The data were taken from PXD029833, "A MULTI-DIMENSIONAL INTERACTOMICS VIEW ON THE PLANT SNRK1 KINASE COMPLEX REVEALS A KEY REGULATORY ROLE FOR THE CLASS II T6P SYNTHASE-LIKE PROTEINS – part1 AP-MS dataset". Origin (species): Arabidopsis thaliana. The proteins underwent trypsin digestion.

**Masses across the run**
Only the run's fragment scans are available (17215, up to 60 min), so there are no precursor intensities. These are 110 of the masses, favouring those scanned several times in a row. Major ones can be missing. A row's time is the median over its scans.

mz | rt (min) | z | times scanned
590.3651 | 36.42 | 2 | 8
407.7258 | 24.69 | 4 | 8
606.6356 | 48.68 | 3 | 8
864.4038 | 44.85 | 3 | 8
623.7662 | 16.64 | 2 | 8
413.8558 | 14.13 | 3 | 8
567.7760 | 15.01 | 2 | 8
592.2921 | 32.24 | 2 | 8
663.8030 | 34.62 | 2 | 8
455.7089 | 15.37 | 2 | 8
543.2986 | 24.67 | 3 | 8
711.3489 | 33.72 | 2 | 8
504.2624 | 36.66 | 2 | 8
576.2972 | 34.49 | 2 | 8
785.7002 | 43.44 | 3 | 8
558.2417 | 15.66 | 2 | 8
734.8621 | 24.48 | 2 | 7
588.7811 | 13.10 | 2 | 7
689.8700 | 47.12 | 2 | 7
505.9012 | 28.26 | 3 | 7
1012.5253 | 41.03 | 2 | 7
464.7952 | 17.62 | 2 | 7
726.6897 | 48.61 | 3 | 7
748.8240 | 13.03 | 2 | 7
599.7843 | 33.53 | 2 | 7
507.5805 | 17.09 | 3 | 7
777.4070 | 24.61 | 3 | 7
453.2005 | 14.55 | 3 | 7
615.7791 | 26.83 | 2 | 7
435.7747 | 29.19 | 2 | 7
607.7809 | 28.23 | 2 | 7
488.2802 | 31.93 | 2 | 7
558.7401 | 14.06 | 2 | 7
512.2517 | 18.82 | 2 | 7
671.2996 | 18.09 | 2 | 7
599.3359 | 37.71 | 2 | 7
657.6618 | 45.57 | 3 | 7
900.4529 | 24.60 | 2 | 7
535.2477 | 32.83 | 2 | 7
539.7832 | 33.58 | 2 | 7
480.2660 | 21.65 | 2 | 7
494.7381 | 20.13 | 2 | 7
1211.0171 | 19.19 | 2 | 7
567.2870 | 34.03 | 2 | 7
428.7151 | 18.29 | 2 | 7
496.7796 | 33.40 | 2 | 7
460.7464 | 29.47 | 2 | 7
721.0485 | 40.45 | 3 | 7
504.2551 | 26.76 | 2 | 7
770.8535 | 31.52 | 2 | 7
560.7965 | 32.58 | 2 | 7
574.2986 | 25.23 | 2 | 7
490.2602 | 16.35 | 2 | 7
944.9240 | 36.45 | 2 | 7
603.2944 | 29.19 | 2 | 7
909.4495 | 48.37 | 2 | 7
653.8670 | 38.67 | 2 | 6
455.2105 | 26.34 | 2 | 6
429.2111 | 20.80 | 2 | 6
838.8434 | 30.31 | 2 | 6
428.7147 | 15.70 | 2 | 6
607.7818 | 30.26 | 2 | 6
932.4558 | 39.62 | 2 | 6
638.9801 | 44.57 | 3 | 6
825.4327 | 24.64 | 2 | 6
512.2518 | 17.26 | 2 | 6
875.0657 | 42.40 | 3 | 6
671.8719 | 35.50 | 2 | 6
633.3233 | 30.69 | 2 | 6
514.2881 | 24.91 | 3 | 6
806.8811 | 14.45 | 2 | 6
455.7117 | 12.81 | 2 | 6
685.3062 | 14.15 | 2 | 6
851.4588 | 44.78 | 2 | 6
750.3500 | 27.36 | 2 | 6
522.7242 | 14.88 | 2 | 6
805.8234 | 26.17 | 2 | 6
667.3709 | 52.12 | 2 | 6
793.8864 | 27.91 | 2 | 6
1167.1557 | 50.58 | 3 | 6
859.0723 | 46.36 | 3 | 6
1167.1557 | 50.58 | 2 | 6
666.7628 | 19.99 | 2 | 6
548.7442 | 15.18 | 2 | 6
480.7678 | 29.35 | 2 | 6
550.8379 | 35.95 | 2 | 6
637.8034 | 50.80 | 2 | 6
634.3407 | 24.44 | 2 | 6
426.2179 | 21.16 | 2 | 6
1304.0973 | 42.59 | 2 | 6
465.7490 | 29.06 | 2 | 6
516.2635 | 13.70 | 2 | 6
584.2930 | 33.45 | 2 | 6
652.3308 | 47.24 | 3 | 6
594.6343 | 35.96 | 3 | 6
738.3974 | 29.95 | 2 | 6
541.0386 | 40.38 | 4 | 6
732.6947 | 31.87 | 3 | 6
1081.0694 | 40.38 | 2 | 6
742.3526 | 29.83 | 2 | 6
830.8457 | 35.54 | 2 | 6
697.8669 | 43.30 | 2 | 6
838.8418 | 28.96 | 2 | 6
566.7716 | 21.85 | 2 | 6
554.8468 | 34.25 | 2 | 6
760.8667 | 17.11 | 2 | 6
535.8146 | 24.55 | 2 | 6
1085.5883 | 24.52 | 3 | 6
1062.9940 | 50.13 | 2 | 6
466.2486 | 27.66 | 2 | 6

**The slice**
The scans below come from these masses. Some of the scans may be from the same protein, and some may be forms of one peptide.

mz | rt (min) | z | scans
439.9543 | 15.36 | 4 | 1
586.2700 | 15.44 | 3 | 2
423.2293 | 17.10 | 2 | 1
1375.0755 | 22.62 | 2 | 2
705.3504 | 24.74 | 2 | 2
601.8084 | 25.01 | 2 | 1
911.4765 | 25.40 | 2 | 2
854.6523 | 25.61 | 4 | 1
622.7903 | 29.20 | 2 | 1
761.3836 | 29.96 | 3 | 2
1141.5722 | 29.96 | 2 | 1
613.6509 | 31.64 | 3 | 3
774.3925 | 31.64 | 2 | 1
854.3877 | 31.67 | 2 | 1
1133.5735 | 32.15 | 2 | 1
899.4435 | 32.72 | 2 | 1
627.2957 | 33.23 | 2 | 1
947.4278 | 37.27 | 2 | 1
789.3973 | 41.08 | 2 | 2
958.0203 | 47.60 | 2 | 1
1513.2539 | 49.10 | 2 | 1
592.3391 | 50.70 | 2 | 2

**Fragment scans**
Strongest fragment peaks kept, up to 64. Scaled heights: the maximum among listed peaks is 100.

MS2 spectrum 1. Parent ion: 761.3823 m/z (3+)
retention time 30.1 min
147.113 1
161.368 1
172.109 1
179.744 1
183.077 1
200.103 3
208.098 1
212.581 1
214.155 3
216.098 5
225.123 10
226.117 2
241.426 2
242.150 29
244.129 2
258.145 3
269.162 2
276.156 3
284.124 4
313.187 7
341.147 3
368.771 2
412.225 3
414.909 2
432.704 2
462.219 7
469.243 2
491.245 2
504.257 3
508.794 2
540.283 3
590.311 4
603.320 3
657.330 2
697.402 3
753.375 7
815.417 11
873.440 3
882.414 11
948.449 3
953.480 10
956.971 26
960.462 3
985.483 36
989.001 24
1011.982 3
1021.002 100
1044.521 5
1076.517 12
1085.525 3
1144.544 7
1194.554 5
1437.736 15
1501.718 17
Explained peaks:
147.11	y1
276.16	y2
462.22	y4
590.31	y5
753.38	y6
882.41	y7
491.25	y8++
1144.54	y9
1501.72	y12
815.42	y13++
956.97	y16++
985.48	y17++
1021.00	y18++
242.15	b2
313.19	b3
258.15	y2-H2O
432.70	y7-H2O++
948.45	y16-NH3++
953.48	y17-CH4SO++
989.00	y18-CH4SO++
1011.98	y18-H2O++
1076.52	y19-NH3++
225.12	b2-NH3
504.26	b10-H2O++
214.16	a2
172.11	QA-CO internal
200.10	QA internal
226.12	AGP internal
244.13	DK internal
284.12	PAD internal
341.15	GPAD internal
Interpretation: IQAGPADKPM(+15.99)IYVEYKGEEK
Chance of being right: 0.99

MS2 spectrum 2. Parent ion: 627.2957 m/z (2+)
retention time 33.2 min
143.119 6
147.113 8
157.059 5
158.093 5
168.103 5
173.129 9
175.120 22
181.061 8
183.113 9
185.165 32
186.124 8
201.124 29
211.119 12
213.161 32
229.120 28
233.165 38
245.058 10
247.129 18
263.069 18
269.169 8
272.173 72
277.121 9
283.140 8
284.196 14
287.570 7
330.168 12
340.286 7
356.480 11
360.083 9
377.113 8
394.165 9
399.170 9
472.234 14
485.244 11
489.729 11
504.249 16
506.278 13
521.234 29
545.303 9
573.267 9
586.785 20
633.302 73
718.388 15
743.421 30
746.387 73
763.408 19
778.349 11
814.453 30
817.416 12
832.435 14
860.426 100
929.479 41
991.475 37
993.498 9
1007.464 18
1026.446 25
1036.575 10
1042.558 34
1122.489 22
Explained peaks:
247.13	y2
394.17	y3
1026.45	y8
633.30	b5
746.39	b6
860.43	b7
1007.46	b8
1122.49	b9
229.12	y2-H2O
330.17	y3-CH4SO
211.12	b2-NH3
718.39	a6
832.44	a7
377.11	NM(+15.99)D internal
Interpretation: ARFEELNM(+15.99)DL
Chance of being right: 0.99

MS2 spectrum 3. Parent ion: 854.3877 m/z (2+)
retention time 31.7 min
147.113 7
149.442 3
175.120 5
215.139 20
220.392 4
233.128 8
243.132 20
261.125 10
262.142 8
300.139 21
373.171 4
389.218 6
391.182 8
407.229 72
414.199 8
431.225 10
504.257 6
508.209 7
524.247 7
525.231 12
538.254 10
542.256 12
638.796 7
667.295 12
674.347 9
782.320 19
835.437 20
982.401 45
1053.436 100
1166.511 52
Explained peaks:
147.11	y1
262.14	y2
391.18	y3
538.25	y4
667.30	y5
782.32	y6
982.40	y8
1053.44	y9
1166.51	y10
243.13	b2
414.20	b4
542.26	b5
373.17	y3-H2O
638.80	y11-H2O++
524.25	b5-H2O
525.23	b5-NH3
215.14	a2
Interpretation: LEGNQLAEADEFEDK
Chance of being right: 0.99

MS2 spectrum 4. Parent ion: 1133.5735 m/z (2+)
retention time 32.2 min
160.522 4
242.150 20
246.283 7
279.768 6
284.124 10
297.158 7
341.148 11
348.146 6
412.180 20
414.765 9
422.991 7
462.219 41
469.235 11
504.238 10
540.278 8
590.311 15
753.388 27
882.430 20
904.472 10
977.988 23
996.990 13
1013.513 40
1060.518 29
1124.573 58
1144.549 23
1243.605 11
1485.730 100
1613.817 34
Relative to scan 1, the neutral mass is about 15.99 Da lighter. Recurring here: scan 1's b2, y4, y5, y6, y7 and y9. Shifted by that mass: that scan's y12 to 1485.73.
Explained peaks:
462.22	y4
590.31	y5
753.39	y6
882.43	y7
1144.55	y9
1485.73	y12
1613.82	y13
242.15	b2
1060.52	b19++
1124.57	parent-H2O++
284.12	PAD internal
297.16	AGPA internal
341.15	GPAD internal
Interpretation: IQAGPADKPMIYVEYKGEEK
Chance of being right: 0.90

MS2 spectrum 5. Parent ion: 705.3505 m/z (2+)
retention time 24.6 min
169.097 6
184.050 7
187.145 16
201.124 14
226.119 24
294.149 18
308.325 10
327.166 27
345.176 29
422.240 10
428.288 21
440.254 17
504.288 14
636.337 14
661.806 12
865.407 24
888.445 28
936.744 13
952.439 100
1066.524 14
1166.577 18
Explained peaks:
294.15	y2
636.34	y6
865.41	y8
952.44	y9
1166.58	y11
345.18	b4
888.45	y9-CH4SO
226.12	b3-H2O
327.17	b4-H2O
440.25	b5-H2O
201.12	VT internal
Interpretation: GSVTISNDGATIM(+15.99)K
Chance of being right: 0.90

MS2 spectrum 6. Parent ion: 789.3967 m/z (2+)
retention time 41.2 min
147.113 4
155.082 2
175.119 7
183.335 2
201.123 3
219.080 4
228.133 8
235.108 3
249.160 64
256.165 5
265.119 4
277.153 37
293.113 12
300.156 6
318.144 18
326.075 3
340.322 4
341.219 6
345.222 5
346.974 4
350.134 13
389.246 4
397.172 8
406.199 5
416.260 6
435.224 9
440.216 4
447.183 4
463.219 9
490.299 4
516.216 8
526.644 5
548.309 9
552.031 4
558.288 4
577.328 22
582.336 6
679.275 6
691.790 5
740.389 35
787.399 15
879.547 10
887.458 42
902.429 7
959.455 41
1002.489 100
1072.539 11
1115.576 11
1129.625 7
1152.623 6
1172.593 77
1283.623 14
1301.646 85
Explained peaks:
175.12	y1
389.25	y3
490.30	y4
577.33	y5
740.39	y6
887.46	y7
1002.49	y8
1115.58	y9
558.29	y9++
1172.59	y10
1301.65	y11
277.15	b2
406.20	b3
463.22	b4
435.22	y7-H2O++
1283.62	y11-H2O
249.16	a2
265.12	YE-CO internal
293.11	YE internal
300.16	EGI internal
350.13	YEG internal
Interpretation: LYEGIDFYSTITR
Chance of being right: 0.99

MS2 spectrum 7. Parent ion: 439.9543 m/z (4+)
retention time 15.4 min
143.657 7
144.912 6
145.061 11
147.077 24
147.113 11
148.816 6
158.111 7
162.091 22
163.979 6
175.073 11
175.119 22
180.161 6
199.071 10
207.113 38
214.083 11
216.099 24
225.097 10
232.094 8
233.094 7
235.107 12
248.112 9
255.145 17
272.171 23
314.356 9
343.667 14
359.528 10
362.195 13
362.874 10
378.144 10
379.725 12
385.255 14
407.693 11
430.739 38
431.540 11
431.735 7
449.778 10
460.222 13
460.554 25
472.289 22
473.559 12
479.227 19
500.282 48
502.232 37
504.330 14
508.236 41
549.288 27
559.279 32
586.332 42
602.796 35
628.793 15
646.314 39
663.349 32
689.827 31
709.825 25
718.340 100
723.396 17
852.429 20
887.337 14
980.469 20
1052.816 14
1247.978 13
Explained peaks:
175.12	y1
272.17	y2
385.26	y3
472.29	y4
586.33	y5
723.40	y6
362.20	y6++
852.43	y7
559.28	y9++
602.80	y10++
646.31	y11++
689.83	y12++
460.22	y12+++
718.34	y13++
479.23	y13+++
508.24	y14+++
235.11	b2
255.15	y2-NH3
709.83	y13-NH3++
207.11	a2
145.06	SG internal
147.08	SS-CO internal
175.07	SS internal
214.08	SSG-H2O internal
225.10	SH internal
232.09	SSG internal
Interpretation: FSSGSSSHQEHNSLPR
Chance of being right: 0.99

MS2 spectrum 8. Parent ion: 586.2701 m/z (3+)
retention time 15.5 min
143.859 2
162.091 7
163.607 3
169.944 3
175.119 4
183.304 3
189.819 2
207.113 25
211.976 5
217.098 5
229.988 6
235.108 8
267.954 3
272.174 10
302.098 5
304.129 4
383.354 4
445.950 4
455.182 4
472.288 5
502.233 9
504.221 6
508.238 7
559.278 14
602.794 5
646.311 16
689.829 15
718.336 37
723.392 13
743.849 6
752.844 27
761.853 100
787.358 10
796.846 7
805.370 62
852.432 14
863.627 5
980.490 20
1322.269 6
The same neutral mass as scan 7, in a different charge state and at about the same time. Recurring here: that scan's y6, y7, y9++, y10++, y11++, y12++, y13++ and y14+++.
Explained peaks:
175.12	y1
272.17	y2
472.29	y4
723.39	y6
852.43	y7
980.49	y8
559.28	y9++
602.79	y10++
646.31	y11++
689.83	y12++
718.34	y13++
761.85	y14++
508.24	y14+++
805.37	y15++
235.11	b2
752.84	y14-H2O++
217.10	b2-H2O
304.13	b3-H2O
207.11	a2
Interpretation: FSSGSSSHQEHNSLPR
Chance of being right: 0.99

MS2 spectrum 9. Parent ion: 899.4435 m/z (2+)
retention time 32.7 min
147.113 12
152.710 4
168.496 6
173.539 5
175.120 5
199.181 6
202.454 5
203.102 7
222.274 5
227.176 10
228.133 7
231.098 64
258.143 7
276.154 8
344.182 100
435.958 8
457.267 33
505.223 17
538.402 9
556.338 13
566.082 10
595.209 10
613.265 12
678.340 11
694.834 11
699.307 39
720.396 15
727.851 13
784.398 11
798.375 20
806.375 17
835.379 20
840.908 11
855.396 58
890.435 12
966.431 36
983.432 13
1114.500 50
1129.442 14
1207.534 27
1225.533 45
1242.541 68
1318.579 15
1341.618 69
Explained peaks:
147.11	y1
276.15	y2
505.22	y4
699.31	y6
798.38	y7
855.40	y8
1114.50	y10
1242.54	y11
1341.62	y12
727.85	y13++
784.40	y14++
231.10	b2
344.18	b3
457.27	b4
556.34	b5
258.14	y2-H2O
966.43	y9-NH3
1225.53	y11-NH3
613.27	y11-NH3++
203.10	a2
890.44	parent-H2O++
199.18	LL-CO internal
227.18	LL internal
228.13	VQ internal
Interpretation: TELLVQMQGVGHNDEK
Chance of being right: 0.99

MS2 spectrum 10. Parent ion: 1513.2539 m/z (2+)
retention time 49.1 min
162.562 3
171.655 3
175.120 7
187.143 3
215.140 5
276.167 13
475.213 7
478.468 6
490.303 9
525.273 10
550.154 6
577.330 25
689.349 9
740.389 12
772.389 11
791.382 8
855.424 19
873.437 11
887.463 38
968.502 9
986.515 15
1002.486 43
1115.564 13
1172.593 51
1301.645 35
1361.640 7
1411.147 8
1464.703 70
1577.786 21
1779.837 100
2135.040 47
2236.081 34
Relative to scan 6, this peptide measures about 1447.71 Da heavier. Recurring here: that scan's y4, y5, y6, y7, y8, y9, y10 and y11.
Explained peaks:
175.12	y1
276.17	y2
490.30	y4
577.33	y5
740.39	y6
887.46	y7
1002.49	y8
1115.56	y9
1172.59	y10
1301.65	y11
1464.70	y12
1577.79	y13
1779.84	y15
2135.04	y18
2236.08	y19
215.14	b2
689.35	b7
772.39	b8-H2O
873.44	b9-H2O
986.52	b10-H2O
187.14	a2
Interpretation: TLSSTAQTTIEIDSLYEGIDFYSTITR
Chance of being right: 0.99

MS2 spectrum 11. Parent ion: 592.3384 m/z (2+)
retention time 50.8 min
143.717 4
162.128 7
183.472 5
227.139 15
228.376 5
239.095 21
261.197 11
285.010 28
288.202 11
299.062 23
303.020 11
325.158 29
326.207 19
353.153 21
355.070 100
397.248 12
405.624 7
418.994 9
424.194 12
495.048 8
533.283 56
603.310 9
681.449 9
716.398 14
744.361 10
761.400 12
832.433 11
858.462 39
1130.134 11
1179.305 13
Explained peaks:
288.20	y2
603.31	y5
716.40	y6
858.46	y8
227.14	b2
326.21	b3
397.25	b4
Interpretation: (+42.01)-ALVAALEADLR
Chance of being right: 0.99

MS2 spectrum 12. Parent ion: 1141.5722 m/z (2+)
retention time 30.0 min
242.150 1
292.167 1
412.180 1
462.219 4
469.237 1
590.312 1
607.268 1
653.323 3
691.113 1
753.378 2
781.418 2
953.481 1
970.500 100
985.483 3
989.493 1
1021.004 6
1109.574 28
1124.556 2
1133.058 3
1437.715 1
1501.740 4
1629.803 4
Same neutral mass as scan 1, at another charge and at about the same time. Shared peaks include that scan's b2, y4, y5, y6, y12, y17++ and y18++.
Explained peaks:
462.22	y4
590.31	y5
753.38	y6
1501.74	y12
1629.80	y13
985.48	y17++
1021.00	y18++
242.15	b2
653.32	b7
781.42	b8
953.48	y17-CH4SO++
1109.57	parent-CH4SO++
1133.06	parent-NH3++
Interpretation: IQAGPADKPM(+15.99)IYVEYKGEEK
Chance of being right: 0.90

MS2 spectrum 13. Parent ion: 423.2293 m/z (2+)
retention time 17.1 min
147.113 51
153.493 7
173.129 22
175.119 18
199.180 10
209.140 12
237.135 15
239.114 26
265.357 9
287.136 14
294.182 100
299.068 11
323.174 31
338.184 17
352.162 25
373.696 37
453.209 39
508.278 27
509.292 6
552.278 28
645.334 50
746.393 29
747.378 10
Explained peaks:
147.11	y1
294.18	y2
508.28	y4
645.33	y5
323.17	y5++
373.70	y6++
338.18	b3
552.28	b5
173.13	a2
209.14	HV-CO internal
237.14	HV internal
239.11	TH internal
352.16	HVD internal
453.21	THVD internal
Interpretation: VTHVDFK
Chance of being right: 0.99

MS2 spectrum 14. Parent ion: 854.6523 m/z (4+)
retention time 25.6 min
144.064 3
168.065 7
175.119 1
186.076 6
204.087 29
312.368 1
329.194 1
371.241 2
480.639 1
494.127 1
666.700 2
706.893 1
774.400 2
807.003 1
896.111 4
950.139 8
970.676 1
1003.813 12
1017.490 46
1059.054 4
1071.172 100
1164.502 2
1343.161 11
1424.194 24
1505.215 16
Explained peaks: none made
Interpretation: unassigned

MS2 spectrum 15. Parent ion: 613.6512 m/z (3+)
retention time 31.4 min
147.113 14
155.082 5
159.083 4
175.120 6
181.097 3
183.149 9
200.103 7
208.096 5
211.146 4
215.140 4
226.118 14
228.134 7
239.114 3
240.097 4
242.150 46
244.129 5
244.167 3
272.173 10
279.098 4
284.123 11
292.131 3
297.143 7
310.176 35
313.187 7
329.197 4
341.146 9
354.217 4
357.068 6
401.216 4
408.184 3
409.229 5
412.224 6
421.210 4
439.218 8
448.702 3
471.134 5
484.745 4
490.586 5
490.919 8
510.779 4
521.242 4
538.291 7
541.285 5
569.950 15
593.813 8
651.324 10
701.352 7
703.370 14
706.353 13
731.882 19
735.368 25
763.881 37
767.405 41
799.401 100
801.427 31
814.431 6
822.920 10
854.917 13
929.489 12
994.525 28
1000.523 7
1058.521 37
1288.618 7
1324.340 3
Relative to scan 1, this peptide measures about 443.19 Da lighter. Shared peaks include scan 1's b2, b3 and y1. Shifted by that mass, divided by the ion's charge: scan 1's y6 to 310.18 (y2 here), y7 to 439.22 (y3 here), y9 to 701.35 (y5 here), y12 to 1058.52 (y8 here), y13++ to 593.81 (y9++ here).
Explained peaks:
147.11	y1
310.18	y2
439.22	y3
701.35	y5
814.43	y6
1058.52	y8
593.81	y9++
735.37	y12++
763.88	y13++
799.40	y14++
242.15	b2
313.19	b3
538.29	b6
651.32	b12++
421.21	y3-H2O
994.53	y8-CH4SO
703.37	y12-CH4SO++
731.88	y13-CH4SO++
767.41	y14-CH4SO++
854.92	y15-NH3++
155.08	GP internal
200.10	QA internal
226.12	AGP internal
244.13	DK internal
284.12	PAD internal
341.15	GPAD internal
521.24	PM(+15.99)IY internal
Interpretation: IQAGPADKPM(+15.99)IYVEYK
Chance of being right: 0.99

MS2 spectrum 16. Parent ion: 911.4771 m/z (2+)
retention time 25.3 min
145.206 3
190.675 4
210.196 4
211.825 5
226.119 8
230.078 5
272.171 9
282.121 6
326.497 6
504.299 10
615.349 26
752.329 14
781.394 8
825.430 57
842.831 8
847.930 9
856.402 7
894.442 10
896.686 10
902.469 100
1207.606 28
Explained peaks: none made
Interpretation: no reliable match

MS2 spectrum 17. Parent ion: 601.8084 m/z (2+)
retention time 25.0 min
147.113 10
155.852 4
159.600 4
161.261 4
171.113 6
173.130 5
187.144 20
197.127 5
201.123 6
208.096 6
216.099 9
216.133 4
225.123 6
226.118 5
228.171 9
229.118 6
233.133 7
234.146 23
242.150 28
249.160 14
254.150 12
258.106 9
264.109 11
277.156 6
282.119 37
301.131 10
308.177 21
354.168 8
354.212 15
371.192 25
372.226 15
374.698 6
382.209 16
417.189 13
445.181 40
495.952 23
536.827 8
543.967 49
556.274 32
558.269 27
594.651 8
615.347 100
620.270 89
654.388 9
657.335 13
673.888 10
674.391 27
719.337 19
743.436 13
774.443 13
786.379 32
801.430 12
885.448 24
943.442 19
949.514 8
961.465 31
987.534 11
Explained peaks:
147.11	y1
620.27	y5
719.34	y6
961.47	y8
242.15	b2
371.19	b3
556.27	y5-CH4SO
225.12	b2-NH3
354.17	b3-NH3
Interpretation: LQELVPNM(+15.99)DK
Chance of being right: 0.98

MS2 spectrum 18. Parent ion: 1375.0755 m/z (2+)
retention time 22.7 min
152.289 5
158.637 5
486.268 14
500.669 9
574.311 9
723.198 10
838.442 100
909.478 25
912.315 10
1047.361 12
Explained peaks:
486.27	y6
838.44	y10
909.48	y11
Interpretation: M(+15.99)YQGAGGEAGGPGASGMDDDAPPASGGAGPK
Chance of being right: 0.35
Could also be: MYQGAGGEAGGPGASGM(+15.99)DDDAPPASGGAGPK (0.25)
Positional isomers that this scan does not fully resolve.

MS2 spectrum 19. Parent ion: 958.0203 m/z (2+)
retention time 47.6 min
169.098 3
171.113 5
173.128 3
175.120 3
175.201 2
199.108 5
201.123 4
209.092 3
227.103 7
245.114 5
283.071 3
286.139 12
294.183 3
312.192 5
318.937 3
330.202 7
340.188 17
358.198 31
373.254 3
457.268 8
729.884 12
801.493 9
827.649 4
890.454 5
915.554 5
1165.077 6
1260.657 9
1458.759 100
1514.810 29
Explained peaks:
175.12	y1
373.25	y3
801.49	y7
915.55	y8
1260.66	y11
1458.76	y13
729.88	y13++
245.11	b2
358.20	b3
457.27	b4
227.10	b2-H2O
340.19	b3-H2O
330.20	a3
171.11	AV internal
199.11	PT internal
286.14	PTS internal
Interpretation: (+42.01)-TTIVPTSEENPFLAVVR
Chance of being right: 0.90

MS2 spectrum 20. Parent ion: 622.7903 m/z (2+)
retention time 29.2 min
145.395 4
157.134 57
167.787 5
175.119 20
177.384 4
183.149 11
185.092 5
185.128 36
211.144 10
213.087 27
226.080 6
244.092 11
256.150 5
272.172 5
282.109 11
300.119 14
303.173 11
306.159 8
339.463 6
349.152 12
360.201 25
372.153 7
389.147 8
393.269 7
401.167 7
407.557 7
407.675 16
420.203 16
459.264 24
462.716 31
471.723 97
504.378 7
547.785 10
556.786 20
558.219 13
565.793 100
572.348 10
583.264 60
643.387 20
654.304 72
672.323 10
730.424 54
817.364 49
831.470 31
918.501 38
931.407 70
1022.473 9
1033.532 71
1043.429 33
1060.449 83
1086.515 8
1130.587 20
Explained peaks:
175.12	y1
306.16	y2
420.20	y3
583.26	y4
654.30	y5
817.36	y6
931.41	y7
1060.45	y8
185.13	b2
1043.43	y8-NH3
157.13	a2
349.15	NYA internal
Interpretation: ALENYAYNMR
Chance of being right: 0.99

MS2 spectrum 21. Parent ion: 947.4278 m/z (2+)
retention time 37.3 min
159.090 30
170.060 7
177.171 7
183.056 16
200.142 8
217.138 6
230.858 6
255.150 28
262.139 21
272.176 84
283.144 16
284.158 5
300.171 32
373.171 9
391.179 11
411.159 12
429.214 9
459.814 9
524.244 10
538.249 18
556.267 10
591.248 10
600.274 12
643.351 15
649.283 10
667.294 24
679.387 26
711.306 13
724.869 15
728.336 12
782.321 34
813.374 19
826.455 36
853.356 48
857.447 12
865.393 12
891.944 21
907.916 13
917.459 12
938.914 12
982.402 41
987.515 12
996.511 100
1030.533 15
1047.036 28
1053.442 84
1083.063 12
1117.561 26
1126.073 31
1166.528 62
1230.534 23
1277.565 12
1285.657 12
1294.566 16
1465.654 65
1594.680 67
Compared with scan 3, this peptide measures about 186.08 Da heavier. The peaks in common include that scan's y2, y3, y4, y5, y6, y8, y9 and y10. Moved by the same mass: scan 3's b2 to 429.21 (b3 here), b4 to 600.27 (b5 here), b5 to 728.34 (b6 here).
Explained peaks:
262.14	y2
391.18	y3
538.25	y4
667.29	y5
782.32	y6
853.36	y7
982.40	y8
1053.44	y9
1166.53	y10
1294.57	y11
1465.65	y13
1594.68	y14
300.17	b2
429.21	b3
600.27	b5
728.34	b6
373.17	y3-H2O
649.28	y5-H2O
1277.57	y11-NH3
711.31	b6-NH3
272.18	a2
938.91	parent-NH3++
159.09	imm. W
Interpretation: WLEGNQLAEADEFEDK
Chance of being right: 0.99

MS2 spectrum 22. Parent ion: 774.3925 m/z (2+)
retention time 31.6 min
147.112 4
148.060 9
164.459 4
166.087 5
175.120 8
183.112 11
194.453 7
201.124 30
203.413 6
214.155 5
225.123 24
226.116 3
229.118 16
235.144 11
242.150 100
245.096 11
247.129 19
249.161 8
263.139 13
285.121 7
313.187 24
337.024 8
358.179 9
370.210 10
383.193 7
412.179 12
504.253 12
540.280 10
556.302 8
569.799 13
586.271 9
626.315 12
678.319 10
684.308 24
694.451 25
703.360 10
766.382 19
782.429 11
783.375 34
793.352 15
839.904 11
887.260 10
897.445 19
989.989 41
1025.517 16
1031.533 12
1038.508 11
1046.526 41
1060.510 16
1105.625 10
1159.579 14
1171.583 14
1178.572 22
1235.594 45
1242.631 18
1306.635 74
Compared with scan 15, the neutral mass is about 291.16 Da lighter. The peaks in common include that scan's b2 and b3. Moved by the same mass: scan 15's y3 to 148.06 (y1 here).
Explained peaks:
148.06	y1
247.13	y2
1178.57	y10
1235.59	y11
1306.64	y12
242.15	b2
313.19	b3
370.21	b4
1025.52	b10
569.80	b11++
229.12	y2-H2O
1242.63	y12-CH4SO
225.12	b2-NH3
504.25	b10-H2O++
214.16	a2
235.14	YV-CO internal
245.10	PM(+15.99) internal
263.14	YV internal
358.18	PM(+15.99)I internal
Interpretation: IQAGPADKPM(+15.99)IYVE
Chance of being right: 0.95

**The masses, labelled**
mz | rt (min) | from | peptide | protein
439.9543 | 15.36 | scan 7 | FSSGSSSHQEHNSLPR | BHLH129
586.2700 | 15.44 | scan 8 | FSSGSSSHQEHNSLPR | BHLH129
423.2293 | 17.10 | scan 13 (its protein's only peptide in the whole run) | VTHVDFK | RPT2B (rests on one peptide)
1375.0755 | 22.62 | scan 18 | M(+15.99)YQGAGGEAGGPGASGMDDDAPPASGGAGPK (only a guess) | HSP70-1, if the peptide is right
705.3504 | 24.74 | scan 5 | GSVTISNDGATIM(+15.99)K | CCT7
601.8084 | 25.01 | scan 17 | LQELVPNM(+15.99)DK | BHLH129 (or a close relative)
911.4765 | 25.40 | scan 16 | unknown | -
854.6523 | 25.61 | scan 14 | unknown | -
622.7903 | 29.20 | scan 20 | ALENYAYNMR | HSP70-1 (or a close relative)
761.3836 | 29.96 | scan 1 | IQAGPADKPM(+15.99)IYVEYKGEEK | HSP70-1
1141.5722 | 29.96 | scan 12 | IQAGPADKPM(+15.99)IYVEYKGEEK | HSP70-1
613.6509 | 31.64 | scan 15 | IQAGPADKPM(+15.99)IYVEYK | HSP70-1
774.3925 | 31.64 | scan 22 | IQAGPADKPM(+15.99)IYVE | HSP70-1
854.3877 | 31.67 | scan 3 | LEGNQLAEADEFEDK | HSP70-1
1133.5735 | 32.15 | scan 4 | IQAGPADKPMIYVEYKGEEK | HSP70-1
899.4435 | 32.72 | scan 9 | TELLVQMQGVGHNDEK | SKD1
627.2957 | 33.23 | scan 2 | ARFEELNM(+15.99)DL | HSP70-1 (or a close relative)
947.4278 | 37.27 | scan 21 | WLEGNQLAEADEFEDK | HSP70-1
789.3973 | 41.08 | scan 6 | LYEGIDFYSTITR | HSP70-1
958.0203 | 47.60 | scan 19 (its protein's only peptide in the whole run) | (+42.01)-TTIVPTSEENPFLAVVR | F14P3.15 (rests on one peptide)
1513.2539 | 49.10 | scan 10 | TLSSTAQTTIEIDSLYEGIDFYSTITR | HSP70-1
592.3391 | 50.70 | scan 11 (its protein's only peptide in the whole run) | (+42.01)-ALVAALEADLR | hypothetical protein (A0A7G2FAW0) (rests on one peptide)

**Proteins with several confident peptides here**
- Scans 1, 2, 3, 4, 6, 10, 12, 15, 20, 21 and 22: 9 peptides of Heat shock 70 kDa protein 1 (HSP70-1, P22953). These scans cover residues 97-116, 279-315, 547-556 and 586-601 of its 651 residues. 2 of the peptides could also come from a close relative. Scan 18 may belong here too.
- Scans 7, 8 and 17: 2 peptides of Transcription factor bHLH129 (BHLH129, Q9ZW81). These scans cover residues 132-147 and 262-271 of its 297 residues. 1 of the peptides could also come from a close relative.